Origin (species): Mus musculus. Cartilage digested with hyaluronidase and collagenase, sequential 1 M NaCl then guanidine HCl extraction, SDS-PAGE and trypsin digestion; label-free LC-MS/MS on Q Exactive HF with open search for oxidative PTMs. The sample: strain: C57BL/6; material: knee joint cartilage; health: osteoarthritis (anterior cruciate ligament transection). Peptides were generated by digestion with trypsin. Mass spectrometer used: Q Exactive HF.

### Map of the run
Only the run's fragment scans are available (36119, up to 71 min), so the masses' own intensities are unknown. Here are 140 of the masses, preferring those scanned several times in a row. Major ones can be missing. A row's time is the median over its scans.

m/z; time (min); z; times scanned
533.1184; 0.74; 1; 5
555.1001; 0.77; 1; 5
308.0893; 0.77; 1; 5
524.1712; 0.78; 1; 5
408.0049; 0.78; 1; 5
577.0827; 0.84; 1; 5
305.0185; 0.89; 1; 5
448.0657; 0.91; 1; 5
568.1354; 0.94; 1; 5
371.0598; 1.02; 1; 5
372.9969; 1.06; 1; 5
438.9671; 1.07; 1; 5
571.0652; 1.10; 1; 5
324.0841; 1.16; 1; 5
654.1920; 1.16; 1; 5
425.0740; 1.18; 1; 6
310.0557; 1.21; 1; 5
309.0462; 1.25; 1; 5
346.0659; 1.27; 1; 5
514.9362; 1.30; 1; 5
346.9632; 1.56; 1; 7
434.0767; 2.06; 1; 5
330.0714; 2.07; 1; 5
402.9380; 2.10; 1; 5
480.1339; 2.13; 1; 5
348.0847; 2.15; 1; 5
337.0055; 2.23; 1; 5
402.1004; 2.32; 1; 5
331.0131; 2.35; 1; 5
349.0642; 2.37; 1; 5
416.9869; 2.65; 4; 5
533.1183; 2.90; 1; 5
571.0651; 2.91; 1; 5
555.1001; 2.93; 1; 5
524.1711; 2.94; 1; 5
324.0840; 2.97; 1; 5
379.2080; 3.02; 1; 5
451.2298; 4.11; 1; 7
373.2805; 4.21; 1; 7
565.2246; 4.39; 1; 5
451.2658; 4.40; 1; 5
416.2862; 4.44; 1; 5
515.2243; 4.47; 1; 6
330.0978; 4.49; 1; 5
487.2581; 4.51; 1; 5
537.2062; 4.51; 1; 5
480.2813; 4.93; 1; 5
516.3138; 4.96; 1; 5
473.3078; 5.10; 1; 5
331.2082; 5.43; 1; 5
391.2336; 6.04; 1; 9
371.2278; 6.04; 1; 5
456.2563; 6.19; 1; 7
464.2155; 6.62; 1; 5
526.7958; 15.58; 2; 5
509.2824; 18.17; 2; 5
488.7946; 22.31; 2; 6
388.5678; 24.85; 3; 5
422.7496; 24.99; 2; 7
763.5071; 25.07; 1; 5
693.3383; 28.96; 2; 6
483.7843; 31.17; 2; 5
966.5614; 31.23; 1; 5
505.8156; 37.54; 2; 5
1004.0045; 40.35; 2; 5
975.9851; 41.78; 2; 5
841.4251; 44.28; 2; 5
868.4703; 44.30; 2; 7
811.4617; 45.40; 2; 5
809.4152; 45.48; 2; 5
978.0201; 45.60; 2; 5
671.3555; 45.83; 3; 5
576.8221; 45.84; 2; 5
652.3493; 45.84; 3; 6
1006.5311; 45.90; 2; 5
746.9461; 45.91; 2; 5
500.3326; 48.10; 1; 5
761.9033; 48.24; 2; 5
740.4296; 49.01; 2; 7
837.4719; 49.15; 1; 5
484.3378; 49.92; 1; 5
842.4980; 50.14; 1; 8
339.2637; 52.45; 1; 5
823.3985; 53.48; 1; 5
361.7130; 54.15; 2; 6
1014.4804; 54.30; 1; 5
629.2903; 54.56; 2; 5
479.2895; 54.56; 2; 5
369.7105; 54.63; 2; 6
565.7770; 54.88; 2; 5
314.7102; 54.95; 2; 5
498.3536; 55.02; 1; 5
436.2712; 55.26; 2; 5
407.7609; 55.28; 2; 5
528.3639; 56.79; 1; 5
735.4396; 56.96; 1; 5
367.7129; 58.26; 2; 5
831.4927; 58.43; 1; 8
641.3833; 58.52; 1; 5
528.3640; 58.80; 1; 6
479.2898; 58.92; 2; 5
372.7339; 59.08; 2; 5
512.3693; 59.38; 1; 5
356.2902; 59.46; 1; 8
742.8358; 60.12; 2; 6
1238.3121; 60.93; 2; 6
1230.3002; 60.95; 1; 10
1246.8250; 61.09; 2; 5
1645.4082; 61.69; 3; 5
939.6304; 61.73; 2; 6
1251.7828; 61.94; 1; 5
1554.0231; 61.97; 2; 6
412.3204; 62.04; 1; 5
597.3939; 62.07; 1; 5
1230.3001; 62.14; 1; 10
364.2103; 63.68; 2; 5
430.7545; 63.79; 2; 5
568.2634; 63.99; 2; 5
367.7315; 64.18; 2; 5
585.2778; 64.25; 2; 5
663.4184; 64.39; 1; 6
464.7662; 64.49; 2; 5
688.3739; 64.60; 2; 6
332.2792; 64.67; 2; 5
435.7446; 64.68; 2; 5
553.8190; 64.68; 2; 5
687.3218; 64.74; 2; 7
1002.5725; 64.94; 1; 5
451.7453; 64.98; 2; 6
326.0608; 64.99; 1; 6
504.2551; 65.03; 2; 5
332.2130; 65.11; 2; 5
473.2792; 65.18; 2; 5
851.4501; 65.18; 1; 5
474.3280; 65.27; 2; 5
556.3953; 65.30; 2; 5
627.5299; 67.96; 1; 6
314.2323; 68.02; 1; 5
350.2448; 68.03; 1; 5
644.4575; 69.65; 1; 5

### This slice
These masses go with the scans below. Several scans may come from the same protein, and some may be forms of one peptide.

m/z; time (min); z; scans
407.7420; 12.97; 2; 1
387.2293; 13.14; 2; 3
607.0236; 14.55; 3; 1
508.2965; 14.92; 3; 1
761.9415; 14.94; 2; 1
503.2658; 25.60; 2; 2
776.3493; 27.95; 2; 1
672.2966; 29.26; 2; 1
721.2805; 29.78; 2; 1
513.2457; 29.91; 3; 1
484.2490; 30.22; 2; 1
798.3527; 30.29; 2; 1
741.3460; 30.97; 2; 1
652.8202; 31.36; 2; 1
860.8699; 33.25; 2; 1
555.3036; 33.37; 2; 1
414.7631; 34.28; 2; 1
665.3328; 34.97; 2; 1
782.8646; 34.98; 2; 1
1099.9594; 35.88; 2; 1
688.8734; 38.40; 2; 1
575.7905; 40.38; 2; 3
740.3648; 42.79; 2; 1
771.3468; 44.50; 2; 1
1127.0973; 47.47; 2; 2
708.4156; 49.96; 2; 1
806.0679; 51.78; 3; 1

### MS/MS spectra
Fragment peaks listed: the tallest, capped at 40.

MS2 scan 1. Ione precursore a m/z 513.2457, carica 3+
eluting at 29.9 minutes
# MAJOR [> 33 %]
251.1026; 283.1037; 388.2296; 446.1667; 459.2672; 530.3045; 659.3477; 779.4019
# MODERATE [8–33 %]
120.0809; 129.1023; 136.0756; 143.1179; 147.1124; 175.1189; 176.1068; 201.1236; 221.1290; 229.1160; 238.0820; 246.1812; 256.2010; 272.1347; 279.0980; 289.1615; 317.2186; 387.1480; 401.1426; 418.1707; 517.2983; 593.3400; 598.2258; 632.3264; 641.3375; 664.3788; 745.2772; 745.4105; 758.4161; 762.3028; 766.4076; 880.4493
Interpreted peaks:
- 175.1189: y1 +R
- 289.1615: y2 +N
- 388.2296: y3 +V
- 459.2672: y4 +A
- 530.3045: y5 +A
- 659.3477: y6 +E
- 758.4161: y7 +V
- 641.3375: y6-H2O
- 283.1037: b2-NH3
- 446.1667: b3-NH3
- 762.3028: b6-H2O
- 272.1347: a2
- 201.1236: internal-EV-CO
- 229.1160: internal-EV
- 251.1026: internal-YS
- 136.0756: imm Y
Proposed sequence: [Carbamidomethyl]-QNYSTEVEAAVNR, probability 55% or something unlisted, probability 45%

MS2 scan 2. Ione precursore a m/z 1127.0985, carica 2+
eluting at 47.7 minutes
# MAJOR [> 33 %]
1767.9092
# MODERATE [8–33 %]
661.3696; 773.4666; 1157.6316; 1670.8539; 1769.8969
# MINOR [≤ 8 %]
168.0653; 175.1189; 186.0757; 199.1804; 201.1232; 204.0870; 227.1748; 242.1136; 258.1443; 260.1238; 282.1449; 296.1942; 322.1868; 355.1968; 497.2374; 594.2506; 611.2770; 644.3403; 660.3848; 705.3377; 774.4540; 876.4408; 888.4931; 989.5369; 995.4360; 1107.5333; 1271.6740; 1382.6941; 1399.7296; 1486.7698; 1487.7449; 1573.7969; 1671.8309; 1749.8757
Interpreted peaks:
- 175.1189: y1 +R
- 322.1868: y2 +F
- 661.3696: y5 +PLQ[Deamidated]
- 774.4540: y6 +I
- 888.4931: y7 +N
- 989.5369: y8 +T
- 1157.6316: y10 +PA
- 1271.6740: y11 +N
- 1399.7296: y12 +Q
- 1486.7698: y13 +S
- 1573.7969: y14 +S
- 1670.8539: y15 +P
- 1767.9092: y16 +P
- 227.1748: b2 +LL
- 644.3403: y5-NH3
- 1382.6941: y12-NH3
- 1749.8757: y16-H2O
- 296.1942: b3-H2O
- 199.1804: a2
- 201.1232: internal-LS
- 242.1136: internal-SAT-H2O
- 260.1238: internal-SAT
- 282.1449: internal-PPS
- 497.2374: internal-PPSSQ
- 611.2770: internal-PPSSQN
Proposed sequence: LLSATPPSSQNPATNIPLQ[Deamidated]FR, probability 85% or LLSATPPSSQNPATN[Deamidated]IPLQFR, probability 10%
The doubt is over which residue is modified.

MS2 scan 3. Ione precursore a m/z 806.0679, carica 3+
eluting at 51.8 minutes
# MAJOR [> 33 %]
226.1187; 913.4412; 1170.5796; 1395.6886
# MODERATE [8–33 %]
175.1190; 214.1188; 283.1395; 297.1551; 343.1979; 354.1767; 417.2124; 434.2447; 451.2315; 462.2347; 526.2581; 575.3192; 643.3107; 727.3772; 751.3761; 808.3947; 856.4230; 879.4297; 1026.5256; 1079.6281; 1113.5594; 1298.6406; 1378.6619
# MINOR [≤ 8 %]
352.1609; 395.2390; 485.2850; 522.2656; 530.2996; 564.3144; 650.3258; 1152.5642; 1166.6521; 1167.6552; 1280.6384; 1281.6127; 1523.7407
Interpreted peaks:
- 175.1190: y1 +R
- 451.2315: y3 +FE
- 226.1187: y3++
- 564.3144: y4 +L
- 727.3772: y5 +Y
- 856.4230: y6 +E
- 913.4412: y7 +G
- 1026.5256: y8 +L
- 1113.5594: y9 +S
- 1170.5796: y10 +G
- 1298.6406: y11 +Q
- 1395.6886: y12 +P
- 1523.7407: y14 +GA
- 214.1188: b2 +[Carbamyl]-VA
- 1152.5642: y10-H2O
- 1280.6384: y11-H2O
- 1281.6127: y11-NH3
- 1378.6619: y12-NH3
- 283.1395: internal-GPQ
- 297.1551: internal-QPA
- 354.1767: internal-AGPQ
- 522.2656: internal-PQPAQ
Proposed sequence: [Carbamyl]-VAGPQPAQTGAPQGSLGEYLFER, probability 85% or something unlisted, probability 15%

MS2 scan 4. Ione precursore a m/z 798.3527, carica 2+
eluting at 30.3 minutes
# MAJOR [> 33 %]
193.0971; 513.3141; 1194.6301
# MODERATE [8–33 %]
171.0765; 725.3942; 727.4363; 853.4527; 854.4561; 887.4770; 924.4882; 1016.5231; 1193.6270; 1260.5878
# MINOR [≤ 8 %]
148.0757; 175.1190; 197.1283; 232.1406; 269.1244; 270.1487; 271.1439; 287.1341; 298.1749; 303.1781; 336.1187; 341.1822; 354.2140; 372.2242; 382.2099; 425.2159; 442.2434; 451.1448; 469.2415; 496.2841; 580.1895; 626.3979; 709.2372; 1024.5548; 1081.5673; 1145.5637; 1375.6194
Interpreted peaks:
- 175.1190: y1 +R
- 232.1406: y2 +G
- 303.1781: y3 +A
- 513.3141: y5 +PI
- 626.3979: y6 +L
- 887.4770: y8 +C[Carbamidomethyl]T
- 1016.5231: y9 +E
- 1145.5637: y10 +E
- 1260.5878: y11 +D
- 1375.6194: y12 +D
- 336.1187: b2 +[Carbamidomethyl]-YD
- 451.1448: b3 +D
- 580.1895: b4 +E
- 709.2372: b5 +E
- 496.2841: y5-NH3
- 193.0971: a1
Proposed sequence: [Carbamidomethyl]-YDDEEC[Carbamidomethyl]TLPIAGR, probability 85% or something unlisted, probability 15%

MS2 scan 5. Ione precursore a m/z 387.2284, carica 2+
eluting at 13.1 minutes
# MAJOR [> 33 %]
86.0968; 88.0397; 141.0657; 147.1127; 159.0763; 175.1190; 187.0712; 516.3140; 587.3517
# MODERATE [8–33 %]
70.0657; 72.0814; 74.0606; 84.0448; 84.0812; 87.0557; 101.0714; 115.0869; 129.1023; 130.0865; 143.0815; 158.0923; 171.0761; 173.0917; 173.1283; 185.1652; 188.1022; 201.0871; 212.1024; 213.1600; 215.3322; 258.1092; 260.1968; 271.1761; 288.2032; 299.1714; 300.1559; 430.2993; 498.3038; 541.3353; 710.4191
Interpreted peaks:
- 147.1127: y1 +K
- 260.1968: y2 +L
- 430.2993: y4 +GI
- 129.1023: y1-H2O
- 130.0865: y1-NH3
- 541.3353: y5-NH3
- 271.1761: y5-NH3++
- 87.0557: a1
- 188.1022: a2
- 299.1714: internal-QGI
- 74.0606: imm T
- 84.0448: imm Q-NH3
- 84.0812: imm K-NH3
- 86.0968: imm L/I
- 101.0714: imm Q
Proposed sequence: NTQGILK, probability 75% or something unlisted, probability 25%

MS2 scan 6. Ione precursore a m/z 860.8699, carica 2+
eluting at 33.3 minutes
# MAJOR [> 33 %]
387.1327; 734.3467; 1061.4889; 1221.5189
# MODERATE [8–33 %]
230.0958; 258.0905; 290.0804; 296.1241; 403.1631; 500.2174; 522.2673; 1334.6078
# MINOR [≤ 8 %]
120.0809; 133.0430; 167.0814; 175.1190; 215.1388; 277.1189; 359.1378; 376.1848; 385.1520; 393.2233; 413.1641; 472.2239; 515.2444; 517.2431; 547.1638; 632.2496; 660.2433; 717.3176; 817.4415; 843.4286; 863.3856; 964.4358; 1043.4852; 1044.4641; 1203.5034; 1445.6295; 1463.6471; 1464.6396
Interpreted peaks:
- 175.1190: y1 +R
- 393.2233: y3 +AF
- 522.2673: y4 +E
- 734.3467: y6 +PD
- 863.3856: y7 +E
- 964.4358: y8 +T
- 1061.4889: y9 +P
- 1221.5189: y10 +C[Carbamidomethyl]
- 1334.6078: y11 +L
- 1463.6471: y12 +E
- 258.0905: b2 +PC[Carbamidomethyl]
- 387.1327: b3 +E
- 500.2174: b4 +L
- 660.2433: b5 +C[Carbamidomethyl]
- 717.3176: y6-NH3
- 1043.4852: y9-H2O
- 1044.4641: y9-NH3
- 1203.5034: y10-H2O
- 1445.6295: y12-H2O
- 230.0958: a2
- 359.1378: a3
- 472.2239: a4
- 632.2496: a5
- 290.0804: internal-C[Carbamidomethyl]E
- 385.1520: internal-C[Carbamidomethyl]EL-H2O
- 403.1631: internal-C[Carbamidomethyl]EL
- 413.1641: internal-PDEA
- 120.0809: imm F
- 133.0430: imm C(cam)
- 1464.6396: y12 isotope
Proposed sequence: PC[Carbamidomethyl]ELC[Carbamidomethyl]PTEPDEAFR, probability 99%

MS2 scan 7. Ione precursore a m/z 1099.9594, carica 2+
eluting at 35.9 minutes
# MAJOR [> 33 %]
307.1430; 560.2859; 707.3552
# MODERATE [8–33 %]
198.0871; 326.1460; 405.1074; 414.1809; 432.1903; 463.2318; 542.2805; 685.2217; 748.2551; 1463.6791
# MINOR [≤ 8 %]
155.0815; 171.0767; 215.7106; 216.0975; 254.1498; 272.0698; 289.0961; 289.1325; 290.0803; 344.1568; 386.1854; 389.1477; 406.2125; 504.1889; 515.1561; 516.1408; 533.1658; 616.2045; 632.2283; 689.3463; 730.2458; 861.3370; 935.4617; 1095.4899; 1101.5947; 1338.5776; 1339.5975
Interpreted peaks:
- 307.1430: y2 +C[Carbamidomethyl]K
- 406.2125: y3 +V
- 463.2318: y4 +G
- 560.2859: y5 +P
- 707.3552: y6 +F
- 935.4617: y8 +EV
- 1095.4899: y9 +C[Carbamidomethyl]
- 1338.5776: y11 +NE
- 216.0975: b2 +[Carbamidomethyl]-GT
- 344.1568: b3 +Q
- 504.1889: b4 +C[Carbamidomethyl]
- 748.2551: b6 +ED
- 861.3370: b7 +I
- 289.1325: y2-H2O
- 198.0871: b2-H2O
- 326.1460: b3-H2O
- 616.2045: b5-NH3
- 730.2458: b6-H2O
- 155.0815: internal-PG
- 254.1498: internal-PGV
- 272.0698: internal-C[Carbamidomethyl]E-H2O
- 289.0961: internal-QC[Carbamidomethyl]
- 290.0803: internal-C[Carbamidomethyl]E
- 389.1477: internal-C[Carbamidomethyl]EV
- 405.1074: internal-C[Carbamidomethyl]ED
- 414.1809: internal-PGVC[Carbamidomethyl]
- 533.1658: internal-QC[Carbamidomethyl]ED
Proposed sequence: [Carbamidomethyl]-GTQC[Carbamidomethyl]EDINEC[Carbamidomethyl]EVFPGVC[Carbamidomethyl]K, probability 70% or something unlisted, probability 30%

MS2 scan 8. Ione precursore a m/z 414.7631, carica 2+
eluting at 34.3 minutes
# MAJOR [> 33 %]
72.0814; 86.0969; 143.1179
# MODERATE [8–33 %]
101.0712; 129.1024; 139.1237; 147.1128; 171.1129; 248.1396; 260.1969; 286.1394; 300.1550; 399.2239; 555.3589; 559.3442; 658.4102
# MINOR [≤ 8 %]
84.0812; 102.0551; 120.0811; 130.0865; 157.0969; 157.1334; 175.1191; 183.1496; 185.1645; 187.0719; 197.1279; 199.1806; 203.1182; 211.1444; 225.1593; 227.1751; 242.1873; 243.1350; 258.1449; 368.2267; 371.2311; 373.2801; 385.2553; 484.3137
Interpreted peaks:
- 147.1128: y1 +K
- 260.1969: y2 +I
- 373.2801: y3 +I
- 559.3442: y5 +GE
- 658.4102: y6 +V
- 171.1129: b2 +GL
- 129.1024: y1-H2O
- 130.0865: y1-NH3
- 484.3137: y4-H2O
- 143.1179: a2
- 242.1873: a3
- 157.0969: internal-VG
- 187.0719: internal-GE
- 199.1806: internal-II-CO
- 227.1751: internal-II
- 243.1350: internal-EI
- 286.1394: internal-VGE
- 300.1550: internal-GEI
- 399.2239: internal-LVGE
- 72.0814: imm V
- 84.0812: imm K-NH3
- 86.0969: imm L/I
- 102.0551: imm E
Proposed sequence: GLVGEIIK, probability 85% or something unlisted, probability 15%

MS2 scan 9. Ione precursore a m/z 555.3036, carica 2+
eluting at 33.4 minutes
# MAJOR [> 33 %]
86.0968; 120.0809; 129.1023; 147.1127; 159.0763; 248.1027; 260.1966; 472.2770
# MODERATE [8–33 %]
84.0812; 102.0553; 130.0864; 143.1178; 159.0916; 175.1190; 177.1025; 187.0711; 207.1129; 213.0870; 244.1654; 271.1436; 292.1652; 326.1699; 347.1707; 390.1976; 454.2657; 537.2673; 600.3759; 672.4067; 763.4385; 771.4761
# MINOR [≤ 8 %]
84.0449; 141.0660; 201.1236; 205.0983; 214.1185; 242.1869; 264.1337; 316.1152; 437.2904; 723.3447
Interpreted peaks:
- 147.1127: y1 +K
- 260.1966: y2 +L
- 472.2770: y4 +PD
- 600.3759: y5 +K
- 763.4385: y6 +Y
- 248.1027: b2 +[Carbamyl]-GF
- 347.1707: b3 +V
- 129.1023: y1-H2O
- 130.0864: y1-NH3
- 242.1869: y2-H2O
- 454.2657: y4-H2O
- 213.0870: internal-PD
- 292.1652: internal-YK
- 326.1699: internal-PDL
- 84.0812: imm K-NH3
- 86.0968: imm L/I
- 120.0809: imm F
Proposed sequence: [Carbamyl]-GFVYKPDLK, probability 85% or something unlisted, probability 15%

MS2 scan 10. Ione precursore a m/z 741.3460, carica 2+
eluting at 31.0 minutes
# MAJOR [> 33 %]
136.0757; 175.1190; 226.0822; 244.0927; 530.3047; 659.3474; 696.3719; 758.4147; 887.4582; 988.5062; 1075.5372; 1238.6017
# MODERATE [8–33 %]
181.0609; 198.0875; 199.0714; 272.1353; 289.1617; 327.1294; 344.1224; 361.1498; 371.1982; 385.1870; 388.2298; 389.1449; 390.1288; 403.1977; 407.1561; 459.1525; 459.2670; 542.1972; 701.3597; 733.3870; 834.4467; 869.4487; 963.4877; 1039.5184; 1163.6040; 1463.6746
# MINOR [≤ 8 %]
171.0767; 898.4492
Interpreted peaks:
- 175.1190: y1 +R
- 289.1617: y2 +N
- 388.2298: y3 +V
- 459.2670: y4 +A
- 530.3047: y5 +A
- 659.3474: y6 +E
- 758.4147: y7 +V
- 887.4582: y8 +E
- 988.5062: y9 +T
- 1075.5372: y10 +S
- 1238.6017: y11 +Y
- 244.0927: b2 +Q[Deamidated]N
- 407.1561: b3 +Y
- 272.1353: y2-NH3
- 869.4487: y8-H2O
- 226.0822: b2-H2O
- 389.1449: b3-H2O
- 390.1288: b3-NH3
- 136.0757: imm Y
Proposed sequence: Q[Deamidated]NYSTEVEAAVNR, probability 60% or QN[Deamidated]YSTEVEAAVNR, probability 40%
The doubt is over which residue is modified.

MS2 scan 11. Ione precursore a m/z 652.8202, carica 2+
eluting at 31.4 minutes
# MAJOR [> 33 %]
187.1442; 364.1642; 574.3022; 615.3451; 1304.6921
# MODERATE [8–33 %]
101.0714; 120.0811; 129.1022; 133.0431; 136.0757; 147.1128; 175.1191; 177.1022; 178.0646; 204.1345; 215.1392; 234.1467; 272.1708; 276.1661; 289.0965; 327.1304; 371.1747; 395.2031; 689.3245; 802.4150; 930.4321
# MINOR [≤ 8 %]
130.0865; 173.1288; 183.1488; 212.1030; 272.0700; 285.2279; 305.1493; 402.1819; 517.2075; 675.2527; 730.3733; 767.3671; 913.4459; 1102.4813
Interpreted peaks:
- 147.1128: y1 +K
- 204.1345: y2 +G
- 364.1642: y3 +C[Carbamidomethyl]
- 574.3022: y5 +PI
- 689.3245: y6 +D
- 802.4150: y7 +L
- 215.1392: b2 +TI
- 129.1022: y1-H2O
- 130.0865: y1-NH3
- 913.4459: y8-NH3
- 187.1442: a2
- 289.0965: internal-C[Carbamidomethyl]Q
- 371.1747: internal-PIC[Carbamidomethyl]
- 402.1819: internal-IC[Carbamidomethyl]Q
- 517.2075: internal-C[Carbamidomethyl]QLD
- 101.0714: imm Q
- 133.0431: imm C(cam)
Proposed sequence: TIC[Carbamidomethyl]QLDPIC[Carbamidomethyl]GK, probability 99%

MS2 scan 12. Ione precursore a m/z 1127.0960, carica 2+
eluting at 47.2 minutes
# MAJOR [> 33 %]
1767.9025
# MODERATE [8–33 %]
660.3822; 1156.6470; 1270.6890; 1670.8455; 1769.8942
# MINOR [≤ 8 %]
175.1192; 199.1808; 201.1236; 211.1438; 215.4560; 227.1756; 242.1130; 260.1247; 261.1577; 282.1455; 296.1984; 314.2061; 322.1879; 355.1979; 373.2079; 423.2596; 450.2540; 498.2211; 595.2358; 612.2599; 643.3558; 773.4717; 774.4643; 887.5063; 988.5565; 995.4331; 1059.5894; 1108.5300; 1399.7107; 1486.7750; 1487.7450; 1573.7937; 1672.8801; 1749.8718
The same precursor as scan 2 and at about the same time. A modification may sit on another residue here, which would move the fragments between the two sites. Recurring here: scan 2's b2, y1, y2, y12, y13, y14, y15 and y16.
Interpreted peaks:
- 175.1192: y1 +R
- 322.1879: y2 +F
- 660.3822: y5 +PLQ
- 773.4717: y6 +I
- 887.5063: y7 +N
- 988.5565: y8 +T
- 1059.5894: y9 +A
- 1156.6470: y10 +P
- 1270.6890: y11 +N
- 1399.7107: y12 +Q[Deamidated]
- 1486.7750: y13 +S
- 1573.7937: y14 +S
- 1670.8455: y15 +P
- 1767.9025: y16 +P
- 227.1756: b2 +LL
- 314.2061: b3 +S
- 643.3558: y5-NH3
- 1749.8718: y16-H2O
- 296.1984: b3-H2O
- 199.1808: a2
- 201.1236: internal-LS
- 211.1438: internal-IP
- 242.1130: internal-SAT-H2O
- 260.1247: internal-SAT
- 282.1455: internal-PPS
- 373.2079: internal-LSAT
- 498.2211: internal-PPSSQ[Deamidated]
- 612.2599: internal-PPSSQ[Deamidated]N
Proposed sequence: LLSATPPSSQ[Deamidated]NPATNIPLQFR, probability 98%

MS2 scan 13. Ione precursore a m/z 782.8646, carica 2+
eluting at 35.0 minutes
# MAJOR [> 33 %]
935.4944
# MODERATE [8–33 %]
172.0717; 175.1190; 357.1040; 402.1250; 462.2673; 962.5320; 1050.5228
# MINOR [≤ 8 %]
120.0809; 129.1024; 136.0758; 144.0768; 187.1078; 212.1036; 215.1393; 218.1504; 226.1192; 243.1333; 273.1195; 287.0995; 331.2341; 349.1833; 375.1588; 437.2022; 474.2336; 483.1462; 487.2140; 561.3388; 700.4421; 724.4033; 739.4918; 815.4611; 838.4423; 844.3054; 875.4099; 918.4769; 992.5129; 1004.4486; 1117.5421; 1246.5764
Interpreted peaks:
- 175.1190: y1 +R
- 349.1833: y3 +SS
- 462.2673: y4 +L
- 561.3388: y5 +V
- 724.4033: y6 +Y
- 838.4423: y7 +N
- 935.4944: y8 +P
- 1050.5228: y9 +D
- 172.0717: b2 +[Carbamidomethyl]-GG
- 287.0995: b3 +D
- 402.1250: b4 +D
- 918.4769: y8-NH3
- 144.0768: a2
- 212.1036: internal-PN
- 474.2336: internal-PNYV
- 136.0758: imm Y
Proposed sequence: [Carbamidomethyl]-GGDDLDPNYVLSSR, probability 75% or something unlisted, probability 25%

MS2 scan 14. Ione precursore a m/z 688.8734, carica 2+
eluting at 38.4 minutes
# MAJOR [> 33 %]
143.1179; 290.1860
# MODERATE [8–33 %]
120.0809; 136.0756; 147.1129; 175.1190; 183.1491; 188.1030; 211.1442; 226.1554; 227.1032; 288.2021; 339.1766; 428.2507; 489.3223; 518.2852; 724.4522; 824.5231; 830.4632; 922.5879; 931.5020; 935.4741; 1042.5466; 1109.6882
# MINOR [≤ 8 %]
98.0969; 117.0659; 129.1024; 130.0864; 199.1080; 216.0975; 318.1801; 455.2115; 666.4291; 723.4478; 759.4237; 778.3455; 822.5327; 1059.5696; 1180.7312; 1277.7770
Interpreted peaks:
- 147.1129: y1 +K
- 518.2852: y4 +EEI
- 759.4237: y6 +LQ
- 830.4632: y7 +A
- 931.5020: y8 +T
- 1059.5696: y9 +Q
- 318.1801: b2 +[Carbamidomethyl]-LF
- 129.1024: y1-H2O
- 130.0864: y1-NH3
- 1042.5466: y9-NH3
- 143.1179: a1
- 290.1860: a2
- 120.0809: imm F
Proposed sequence: [Carbamidomethyl]-LFQTALQEEIK, probability 65% or something unlisted, probability 35%

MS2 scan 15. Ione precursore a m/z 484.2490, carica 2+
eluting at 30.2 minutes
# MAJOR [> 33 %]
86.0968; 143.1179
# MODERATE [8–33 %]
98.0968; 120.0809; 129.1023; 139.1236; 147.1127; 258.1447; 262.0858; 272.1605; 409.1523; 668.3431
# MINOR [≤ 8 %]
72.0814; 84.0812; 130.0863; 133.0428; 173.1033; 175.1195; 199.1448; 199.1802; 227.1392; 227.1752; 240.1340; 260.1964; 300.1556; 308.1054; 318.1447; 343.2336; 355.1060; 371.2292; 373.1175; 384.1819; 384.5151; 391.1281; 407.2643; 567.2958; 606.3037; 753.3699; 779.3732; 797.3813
Interpreted peaks:
- 147.1127: y1 +K
- 260.1964: y2 +L
- 407.2643: y3 +F
- 567.2958: y4 +C[Carbamidomethyl]
- 668.3431: y5 +T
- 797.3813: y6 +E
- 300.1556: b2 +[Carbamidomethyl]-LE
- 129.1023: y1-H2O
- 130.0863: y1-NH3
- 779.3732: y6-H2O
- 143.1179: a1
- 272.1605: a2
- 262.0858: internal-TC[Carbamidomethyl]
- 308.1054: internal-C[Carbamidomethyl]F
- 373.1175: internal-ETC[Carbamidomethyl]-H2O
- 391.1281: internal-ETC[Carbamidomethyl]
- 409.1523: internal-TC[Carbamidomethyl]F
- 84.0812: imm K-NH3
- 86.0968: imm L/I
- 120.0809: imm F
- 133.0428: imm C(cam)
Proposed sequence: [Carbamidomethyl]-LETC[Carbamidomethyl]FLK, probability 90%

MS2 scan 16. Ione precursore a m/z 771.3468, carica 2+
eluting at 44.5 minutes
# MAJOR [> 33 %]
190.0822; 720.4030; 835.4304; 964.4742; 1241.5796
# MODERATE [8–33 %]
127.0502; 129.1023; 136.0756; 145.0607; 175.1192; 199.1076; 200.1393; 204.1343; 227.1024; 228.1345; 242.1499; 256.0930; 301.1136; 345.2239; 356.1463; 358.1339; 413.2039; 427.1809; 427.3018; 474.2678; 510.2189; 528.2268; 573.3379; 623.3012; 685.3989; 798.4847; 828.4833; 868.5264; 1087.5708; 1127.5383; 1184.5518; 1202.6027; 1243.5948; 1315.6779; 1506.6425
Interpreted peaks:
- 175.1192: y1 +R
- 345.2239: y3 +GL
- 474.2678: y4 +E
- 573.3379: y5 +V
- 720.4030: y6 +F
- 835.4304: y7 +D
- 964.4742: y8 +E
- 1127.5383: y9 +Y
- 1184.5518: y10 +G
- 1241.5796: y11 +G
- 301.1136: b2 +[Carbamidomethyl]-DQ
- 358.1339: b3 +G
- 145.0607: a1
- 136.0756: imm Y
Proposed sequence: [Carbamidomethyl]-DQGGYEDFVEGLR, probability 70% or something unlisted, probability 30%

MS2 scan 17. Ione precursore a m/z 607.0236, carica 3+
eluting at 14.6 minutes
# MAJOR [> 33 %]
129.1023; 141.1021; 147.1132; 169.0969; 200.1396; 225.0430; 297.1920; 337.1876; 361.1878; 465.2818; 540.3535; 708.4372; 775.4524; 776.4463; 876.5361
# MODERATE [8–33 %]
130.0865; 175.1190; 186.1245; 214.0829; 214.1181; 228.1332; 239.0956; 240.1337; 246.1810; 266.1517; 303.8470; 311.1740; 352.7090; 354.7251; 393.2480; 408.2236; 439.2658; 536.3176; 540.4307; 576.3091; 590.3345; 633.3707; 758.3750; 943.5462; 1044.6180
Interpreted peaks:
- 147.1132: y1 +K
- 540.3535: y5
- 708.4372: y7 +PA
- 354.7251: y7++
- 876.5361: y9 +PA
- 1044.6180: y11 +PA
- 297.1920: b3 +KPA
- 439.2658: b5 +AA
- 536.3176: b6 +P
- 352.7090: b8++ +AP
- 775.4524: b9 +A
- 943.5462: b11 +PA
- 129.1023: y1-H2O
- 130.0865: y1-NH3
- 590.3345: b7-NH3
- 141.1021: internal-PA-CO
- 169.0969: internal-PA
- 200.1396: internal-AK
- 214.1181: internal-AAA
- 240.1337: internal-PAA
- 266.1517: internal-PAP
- 311.1740: internal-PAAA
- 337.1876: internal-APAP
- 408.2236: internal-PAAAP
- 465.2818: internal-PAPAK
Proposed sequence: KPAAAPAPAPAPAPAPAKPK, probability 90%

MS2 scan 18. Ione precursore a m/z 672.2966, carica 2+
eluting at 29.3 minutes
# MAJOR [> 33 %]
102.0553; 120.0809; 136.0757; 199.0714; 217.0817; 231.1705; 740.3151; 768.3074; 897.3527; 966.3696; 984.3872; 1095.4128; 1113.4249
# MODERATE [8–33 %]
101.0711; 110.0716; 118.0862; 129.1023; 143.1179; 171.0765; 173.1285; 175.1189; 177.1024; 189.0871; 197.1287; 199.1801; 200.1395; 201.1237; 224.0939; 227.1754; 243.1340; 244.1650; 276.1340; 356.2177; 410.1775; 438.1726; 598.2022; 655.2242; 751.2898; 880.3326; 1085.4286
Interpreted peaks:
- 118.0862: y1 +V
- 231.1705: y2 +I
- 438.1726: b4
- 598.2022: b5 +C[Carbamidomethyl]
- 655.2242: b6 +G
- 768.3074: b7 +I
- 897.3527: b8 +E
- 984.3872: b9 +S
- 1113.4249: b10 +E
- 880.3326: b8-NH3
- 966.3696: b9-H2O
- 1095.4128: b10-H2O
- 410.1775: a4
- 740.3151: a7
- 1085.4286: a10
- 189.0871: internal-ES-CO
- 199.0714: internal-ES-H2O
- 217.0817: internal-ES
- 243.1340: internal-IE
- 102.0553: imm E
- 110.0716: imm H
Proposed sequence: GENHC[Carbamidomethyl]GIESEIV, probability 99%

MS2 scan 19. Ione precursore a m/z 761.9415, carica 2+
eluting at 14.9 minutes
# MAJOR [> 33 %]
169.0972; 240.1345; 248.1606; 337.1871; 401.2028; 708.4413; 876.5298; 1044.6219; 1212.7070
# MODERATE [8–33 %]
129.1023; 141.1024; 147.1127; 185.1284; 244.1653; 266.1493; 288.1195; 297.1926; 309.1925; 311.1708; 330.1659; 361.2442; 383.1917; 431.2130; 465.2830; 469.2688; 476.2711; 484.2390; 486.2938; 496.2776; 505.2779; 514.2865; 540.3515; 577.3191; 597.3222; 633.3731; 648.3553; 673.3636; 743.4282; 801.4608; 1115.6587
Against scan 17, the neutral mass is about 296.18 Da lighter. The peaks in common include that scan's y1, y5, y7, y9 and y11. Shifted by that mass: that scan's b6 to 240.1345 (b3 here).
Interpreted peaks:
- 147.1127: y1 +K
- 244.1653: y2 +P
- 540.3515: y5 +PAK
- 708.4413: y7 +PA
- 876.5298: y9 +PA
- 1044.6219: y11 +PA
- 1115.6587: y12 +A
- 1212.7070: y13 +P
- 240.1345: b3 +AAP
- 311.1708: b4 +A
- 129.1023: y1-H2O
- 266.1493: internal-PAP
- 297.1926: internal-PAK
- 337.1871: internal-APAP
- 465.2830: internal-PAPAK
- 505.2779: internal-PAPAPA
Proposed sequence: AAPAPAPAPAPAPAKPK, probability 98%

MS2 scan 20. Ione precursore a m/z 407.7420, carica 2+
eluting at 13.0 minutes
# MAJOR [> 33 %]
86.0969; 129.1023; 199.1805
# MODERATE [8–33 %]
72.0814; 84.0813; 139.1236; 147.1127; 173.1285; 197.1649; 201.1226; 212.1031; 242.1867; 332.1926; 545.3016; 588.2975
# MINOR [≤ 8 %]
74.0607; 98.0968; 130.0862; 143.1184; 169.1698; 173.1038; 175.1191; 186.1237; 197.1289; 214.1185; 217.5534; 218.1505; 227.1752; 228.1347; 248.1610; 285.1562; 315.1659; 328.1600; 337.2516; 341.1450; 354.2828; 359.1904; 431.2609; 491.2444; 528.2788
Interpreted peaks:
- 147.1127: y1 +K
- 218.1505: y2 +A
- 332.1926: y3 +N
- 431.2609: y4 +V
- 545.3016: y5 +N
- 130.0862: y1-NH3
- 201.1226: y2-NH3
- 315.1659: y3-NH3
- 528.2788: y5-NH3
- 129.1023: a1
- 242.1867: a2
- 186.1237: internal-NV-CO
- 214.1185: internal-NV
- 228.1347: internal-IN
- 285.1562: internal-VNA
- 328.1600: internal-NVN
- 72.0814: imm V
- 84.0813: imm K-NH3
- 86.0969: imm L/I
Proposed sequence: [Carbamidomethyl]-VINVNAK, probability 75% or something unlisted, probability 25%

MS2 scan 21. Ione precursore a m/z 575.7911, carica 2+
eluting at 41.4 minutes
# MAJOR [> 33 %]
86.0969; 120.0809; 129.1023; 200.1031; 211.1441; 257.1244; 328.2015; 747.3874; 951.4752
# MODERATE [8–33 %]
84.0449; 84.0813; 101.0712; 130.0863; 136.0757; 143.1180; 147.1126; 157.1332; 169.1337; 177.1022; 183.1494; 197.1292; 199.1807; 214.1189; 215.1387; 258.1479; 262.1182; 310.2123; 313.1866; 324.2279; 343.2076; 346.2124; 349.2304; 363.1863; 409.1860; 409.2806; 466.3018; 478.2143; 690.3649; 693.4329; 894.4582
Interpreted peaks:
- 147.1126: y1 +K
- 363.1863: y3 +SE
- 478.2143: y4 +D
- 690.3649: y6 +LV
- 747.3874: y7 +G
- 894.4582: y8 +F
- 951.4752: y9 +G
- 200.1031: b2 +[Carbamyl]-GV
- 257.1244: b3 +G
- 129.1023: y1-H2O
- 130.0863: y1-NH3
- 258.1479: y2-H2O
- 262.1182: internal-GFG
- 84.0449: imm E-H2O
- 84.0813: imm K-NH3
- 86.0969: imm L/I
- 120.0809: imm F
Proposed sequence: [Carbamyl]-GVGFGLVDSEK, probability 85% or something unlisted, probability 15%

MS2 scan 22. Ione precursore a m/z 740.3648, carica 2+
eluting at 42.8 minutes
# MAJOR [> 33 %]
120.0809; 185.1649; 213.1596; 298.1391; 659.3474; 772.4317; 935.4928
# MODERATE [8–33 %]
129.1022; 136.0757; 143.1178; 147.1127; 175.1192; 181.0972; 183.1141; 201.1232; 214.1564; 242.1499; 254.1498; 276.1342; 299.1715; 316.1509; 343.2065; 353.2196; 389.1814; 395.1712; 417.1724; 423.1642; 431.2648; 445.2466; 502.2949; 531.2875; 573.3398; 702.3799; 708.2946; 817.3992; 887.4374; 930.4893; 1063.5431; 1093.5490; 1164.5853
Interpreted peaks:
- 175.1192: y1 +R
- 343.2065: y3 +PA
- 531.2875: y5 +ST
- 659.3474: y6 +Q
- 772.4317: y7 +L
- 935.4928: y8 +Y
- 1063.5431: y9 +Q
- 417.1724: b4
- 708.2946: b6 +QY
- 389.1814: a4
- 214.1564: internal-LQ-CO
- 242.1499: internal-LQ
- 276.1342: internal-FQ
- 120.0809: imm F
- 136.0757: imm Y
Proposed sequence: [Gln->pyro-Glu]-QSAFQYLQSTPAR, probability 99%

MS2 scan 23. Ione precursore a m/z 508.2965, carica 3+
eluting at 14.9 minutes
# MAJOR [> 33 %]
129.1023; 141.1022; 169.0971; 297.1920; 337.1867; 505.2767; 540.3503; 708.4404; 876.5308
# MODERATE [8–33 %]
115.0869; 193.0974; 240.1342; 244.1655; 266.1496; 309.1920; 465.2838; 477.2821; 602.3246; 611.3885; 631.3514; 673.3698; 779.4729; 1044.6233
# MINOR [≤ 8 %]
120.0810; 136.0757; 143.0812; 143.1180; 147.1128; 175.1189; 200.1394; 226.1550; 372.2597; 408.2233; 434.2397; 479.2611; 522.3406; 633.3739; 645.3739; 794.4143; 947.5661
Same neutral mass as scan 19, at another charge and at about the same time. Shared peaks include that scan's b3, y1, y2, y5, y7, y9 and y11.
Interpreted peaks:
- 147.1128: y1 +K
- 244.1655: y2 +P
- 372.2597: y3 +K
- 540.3503: y5 +PA
- 611.3885: y6 +A
- 708.4404: y7 +P
- 779.4729: y8 +A
- 876.5308: y9 +P
- 947.5661: y10 +A
- 1044.6233: y11 +P
- 143.0812: b2 +AA
- 240.1342: b3 +P
- 408.2233: b5 +AP
- 479.2611: b6 +A
- 129.1023: y1-H2O
- 226.1550: y2-H2O
- 631.3514: b15-H2O++
- 115.0869: a2
- 141.1022: internal-AP-CO
- 169.0971: internal-AP
- 200.1394: internal-AK
- 266.1496: internal-PAP
- 297.1920: internal-PAK
- 337.1867: internal-APAP
- 434.2397: internal-PAPAP
- 465.2838: internal-PAPAK
- 505.2767: internal-PAPAPA
Proposed sequence: AAPAPAPAPAPAPAKPK, probability 99%

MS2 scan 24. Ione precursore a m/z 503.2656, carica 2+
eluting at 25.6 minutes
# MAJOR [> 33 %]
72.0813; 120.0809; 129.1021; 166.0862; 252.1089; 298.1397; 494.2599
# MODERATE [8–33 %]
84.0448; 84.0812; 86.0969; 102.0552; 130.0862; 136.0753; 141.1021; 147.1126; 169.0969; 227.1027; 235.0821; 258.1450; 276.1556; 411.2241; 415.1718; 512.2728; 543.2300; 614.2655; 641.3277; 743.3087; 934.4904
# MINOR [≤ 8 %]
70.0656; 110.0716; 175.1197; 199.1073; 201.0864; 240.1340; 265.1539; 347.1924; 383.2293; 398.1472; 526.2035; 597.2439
Interpreted peaks:
- 147.1126: y1 +K
- 276.1556: y2 +E
- 347.1924: y3 +A
- 934.4904: y8
- 169.0969: b2 +AP
- 298.1397: b3 +E
- 411.2241: b4 +L
- 129.1021: y1-H2O
- 130.0862: y1-NH3
- 258.1450: y2-H2O
- 641.3277: b6-H2O
- 141.1021: a2
- 383.2293: a4
- 494.2599: precursor-H2O++
- 199.1073: internal-PE-CO
- 201.0864: internal-AE
- 227.1027: internal-PE
- 70.0656: imm P
- 84.0448: imm E-H2O
- 84.0812: imm K-NH3
- 86.0969: imm L/I
- 102.0552: imm E
- 120.0809: imm F
Proposed sequence: APELFTAEK, probability 98%

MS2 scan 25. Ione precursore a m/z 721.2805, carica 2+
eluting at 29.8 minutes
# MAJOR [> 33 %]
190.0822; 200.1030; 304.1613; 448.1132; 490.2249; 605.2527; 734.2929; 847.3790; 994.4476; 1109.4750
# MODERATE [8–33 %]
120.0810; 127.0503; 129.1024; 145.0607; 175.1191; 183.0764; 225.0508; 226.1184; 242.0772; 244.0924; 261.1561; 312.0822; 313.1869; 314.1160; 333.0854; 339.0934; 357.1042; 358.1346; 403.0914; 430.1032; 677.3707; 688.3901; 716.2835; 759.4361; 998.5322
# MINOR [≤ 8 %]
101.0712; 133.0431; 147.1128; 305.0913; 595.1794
Interpreted peaks:
- 175.1191: y1 +R
- 304.1613: y2 +E
- 490.2249: y4 +GE
- 605.2527: y5 +D
- 734.2929: y6 +E
- 847.3790: y7 +L
- 994.4476: y8 +F
- 1109.4750: y9 +D
- 333.0854: b2 +[Carbamidomethyl]-DC[Carbamidomethyl]
- 448.1132: b3 +D
- 595.1794: b4 +F
- 716.2835: y6-H2O
- 430.1032: b3-H2O
- 145.0607: a1
- 305.0913: a2
- 120.0810: imm F
- 133.0431: imm C(cam)
Proposed sequence: [Carbamidomethyl]-DC[Carbamidomethyl]DFLEDGEER, probability 85% or something unlisted, probability 15%

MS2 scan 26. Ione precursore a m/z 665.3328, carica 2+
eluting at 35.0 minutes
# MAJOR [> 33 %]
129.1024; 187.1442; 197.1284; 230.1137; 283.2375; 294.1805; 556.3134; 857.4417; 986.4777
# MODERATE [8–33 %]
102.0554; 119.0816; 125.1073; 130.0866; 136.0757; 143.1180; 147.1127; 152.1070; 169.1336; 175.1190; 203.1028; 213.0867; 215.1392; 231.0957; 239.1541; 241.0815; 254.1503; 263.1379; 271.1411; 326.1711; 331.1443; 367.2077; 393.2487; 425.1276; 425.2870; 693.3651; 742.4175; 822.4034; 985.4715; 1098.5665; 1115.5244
Interpreted peaks:
- 147.1127: y1 +K
- 294.1805: y2 +F
- 393.2487: y3 +V
- 556.3134: y4 +Y
- 742.4175: y6 +SV
- 857.4417: y7 +D
- 986.4777: y8 +E
- 1115.5244: y9 +E
- 215.1392: b2 +LT
- 129.1024: y1-H2O
- 130.0866: y1-NH3
- 197.1284: b2-H2O
- 326.1711: b3-H2O
- 187.1442: a2
- 203.1028: internal-TE-CO
- 213.0867: internal-TE-H2O
- 231.0957: internal-TE
- 263.1379: internal-VY
- 102.0554: imm E
- 136.0757: imm Y
Proposed sequence: LTEEDSVYVFK, probability 99%

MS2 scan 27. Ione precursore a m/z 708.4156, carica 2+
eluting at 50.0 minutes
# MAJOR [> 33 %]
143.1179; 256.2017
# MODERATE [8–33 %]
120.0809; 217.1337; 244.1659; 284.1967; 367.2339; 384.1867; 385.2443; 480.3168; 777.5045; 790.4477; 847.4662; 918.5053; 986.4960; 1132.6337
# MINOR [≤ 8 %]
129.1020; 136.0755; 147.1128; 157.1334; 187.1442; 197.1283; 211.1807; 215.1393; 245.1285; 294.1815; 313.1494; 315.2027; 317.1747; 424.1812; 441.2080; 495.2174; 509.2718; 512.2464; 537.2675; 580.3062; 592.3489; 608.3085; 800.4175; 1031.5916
Interpreted peaks:
- 147.1128: y1 +K
- 294.1815: y2 +F
- 592.3489: y5 +NAI
- 790.4477: y7 +PT
- 847.4662: y8 +G
- 918.5053: y9 +A
- 1031.5916: y10 +L
- 1132.6337: y11 +T
- 284.1967: b2 +[Carbamidomethyl]-II
- 385.2443: b3 +T
- 129.1020: y1-H2O
- 367.2339: b3-H2O
- 480.3168: b4-H2O
- 143.1179: a1
- 256.2017: a2
- 187.1442: internal-IT-CO
- 197.1283: internal-IT-H2O
- 215.1393: internal-IT
- 313.1494: internal-PTN
- 384.1867: internal-PTNA
- 120.0809: imm F
Proposed sequence: [Carbamidomethyl]-IITLAGPTNAIFK, probability 65% or something unlisted, probability 35%

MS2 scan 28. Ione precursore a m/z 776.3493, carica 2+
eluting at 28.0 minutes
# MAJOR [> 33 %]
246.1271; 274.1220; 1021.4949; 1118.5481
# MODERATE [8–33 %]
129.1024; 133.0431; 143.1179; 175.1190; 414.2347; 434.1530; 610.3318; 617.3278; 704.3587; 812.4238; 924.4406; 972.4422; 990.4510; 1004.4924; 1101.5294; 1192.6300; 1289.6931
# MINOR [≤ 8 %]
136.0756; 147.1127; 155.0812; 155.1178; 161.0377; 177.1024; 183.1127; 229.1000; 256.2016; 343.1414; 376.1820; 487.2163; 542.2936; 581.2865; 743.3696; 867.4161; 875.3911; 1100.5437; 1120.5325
Interpreted peaks:
- 147.1127: y1 +K
- 376.1820: y3 +ND
- 617.3278: y5 +LQ
- 704.3587: y6 +S
- 867.4161: y7 +Y
- 924.4406: y8 +G
- 1021.4949: y9 +P
- 1118.5481: y10 +P
- 274.1220: b2 +C[Carbamidomethyl]I
- 434.1530: b3 +C[Carbamidomethyl]
- 129.1024: y1-H2O
- 487.2163: y4-NH3
- 1100.5437: y10-H2O
- 1101.5294: y10-NH3
- 133.0431: a1
- 246.1271: a2
- 155.0812: internal-PG
- 136.0756: imm Y
Proposed sequence: C[Carbamidomethyl]IC[Carbamidomethyl]PPGYSLQNDK, probability 99%

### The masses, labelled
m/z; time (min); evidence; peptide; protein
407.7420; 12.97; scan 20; [Carbamidomethyl]-VINVNAK (uncertain); Casq1, if the peptide is right
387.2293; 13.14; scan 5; NTQGILK (uncertain); Myh1 (or a close relative), if the peptide is right
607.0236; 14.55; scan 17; KPAAAPAPAPAPAPAPAKPK; Myl1
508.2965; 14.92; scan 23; AAPAPAPAPAPAPAKPK; Myl1
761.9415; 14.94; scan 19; AAPAPAPAPAPAPAKPK; Myl1
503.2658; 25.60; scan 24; APELFTAEK; Agl
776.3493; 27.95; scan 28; C[Carbamidomethyl]IC[Carbamidomethyl]PPGYSLQNDK; Fbn1
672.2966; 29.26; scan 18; GENHC[Carbamidomethyl]GIESEIV; Ctsb
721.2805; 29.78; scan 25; [Carbamidomethyl]-DC[Carbamidomethyl]DFLEDGEER; Ngp
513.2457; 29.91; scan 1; [Carbamidomethyl]-QNYSTEVEAAVNR (uncertain); Ftl1, if the peptide is right
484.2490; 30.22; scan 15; [Carbamidomethyl]-LETC[Carbamidomethyl]FLK; Fbn1
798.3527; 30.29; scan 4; [Carbamidomethyl]-YDDEEC[Carbamidomethyl]TLPIAGR; Fbn1
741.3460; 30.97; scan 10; Q[Deamidated]NYSTEVEAAVNR (site uncertain); Ftl1
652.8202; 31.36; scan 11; TIC[Carbamidomethyl]QLDPIC[Carbamidomethyl]GK; Fbn1
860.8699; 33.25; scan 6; PC[Carbamidomethyl]ELC[Carbamidomethyl]PTEPDEAFR; Fbn1
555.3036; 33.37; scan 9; [Carbamyl]-GFVYKPDLK; Fbn1
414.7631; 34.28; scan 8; GLVGEIIK; Nme1 (or a close relative)
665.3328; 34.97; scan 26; LTEEDSVYVFK; Casq1
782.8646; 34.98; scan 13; [Carbamidomethyl]-GGDDLDPNYVLSSR (uncertain); Ckm (or a close relative), if the peptide is right
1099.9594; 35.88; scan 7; [Carbamidomethyl]-GTQC[Carbamidomethyl]EDINEC[Carbamidomethyl]EVFPGVC[Carbamidomethyl]K (uncertain); Fbn1, if the peptide is right
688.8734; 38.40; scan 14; [Carbamidomethyl]-LFQTALQEEIK (uncertain); Iqgap1, if the peptide is right
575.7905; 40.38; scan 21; [Carbamyl]-GVGFGLVDSEK; Casq1
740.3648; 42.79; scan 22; [Gln->pyro-Glu]-QSAFQYLQSTPAR; Cilp
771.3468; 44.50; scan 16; [Carbamidomethyl]-DQGGYEDFVEGLR (uncertain); Myl1, if the peptide is right
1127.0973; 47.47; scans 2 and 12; LLSATPPSSQ[Deamidated]NPATNIPLQFR; Ngp
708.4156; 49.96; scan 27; [Carbamidomethyl]-IITLAGPTNAIFK (uncertain); Pcbp2, if the peptide is right
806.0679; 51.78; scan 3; [Carbamyl]-VAGPQPAQTGAPQGSLGEYLFER; Ftl1

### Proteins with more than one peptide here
- Scans 2, 12 and 25: 2 peptides of Neutrophilic granule protein (Ngp, O08692). These scans cover residues 50-70 and 86-96 of its 167 residues.
- Scans 3 and 10: 2 peptides of Ferritin light chain 1 (Ftl1, P29391). These scans cover residues 7-19 and 155-177 of its 183 residues. Scan 1 may belong here too.
- Scans 4, 6, 9, 11, 15 and 28: 6 peptides of Fibrillin-1 (Fbn1, Q61554). These scans cover residues 797-805, 890-900, 957-976, 2000-2012 and 2097-2110 of its 2873 residues. Scan 7 may belong here too.
- Scans 17, 19 and 23: 2 peptides of Myosin light chain 1/3, skeletal muscle isoform (Myl1, P05977). These scans cover residues 9-28 of its 188 residues. Scan 16 may belong here too.
- Scans 21 and 26: 2 peptides of Calsequestrin-1 (Casq1, O09165). These scans cover residues 103-113 and 123-133 of its 405 residues. Scan 20 may belong here too.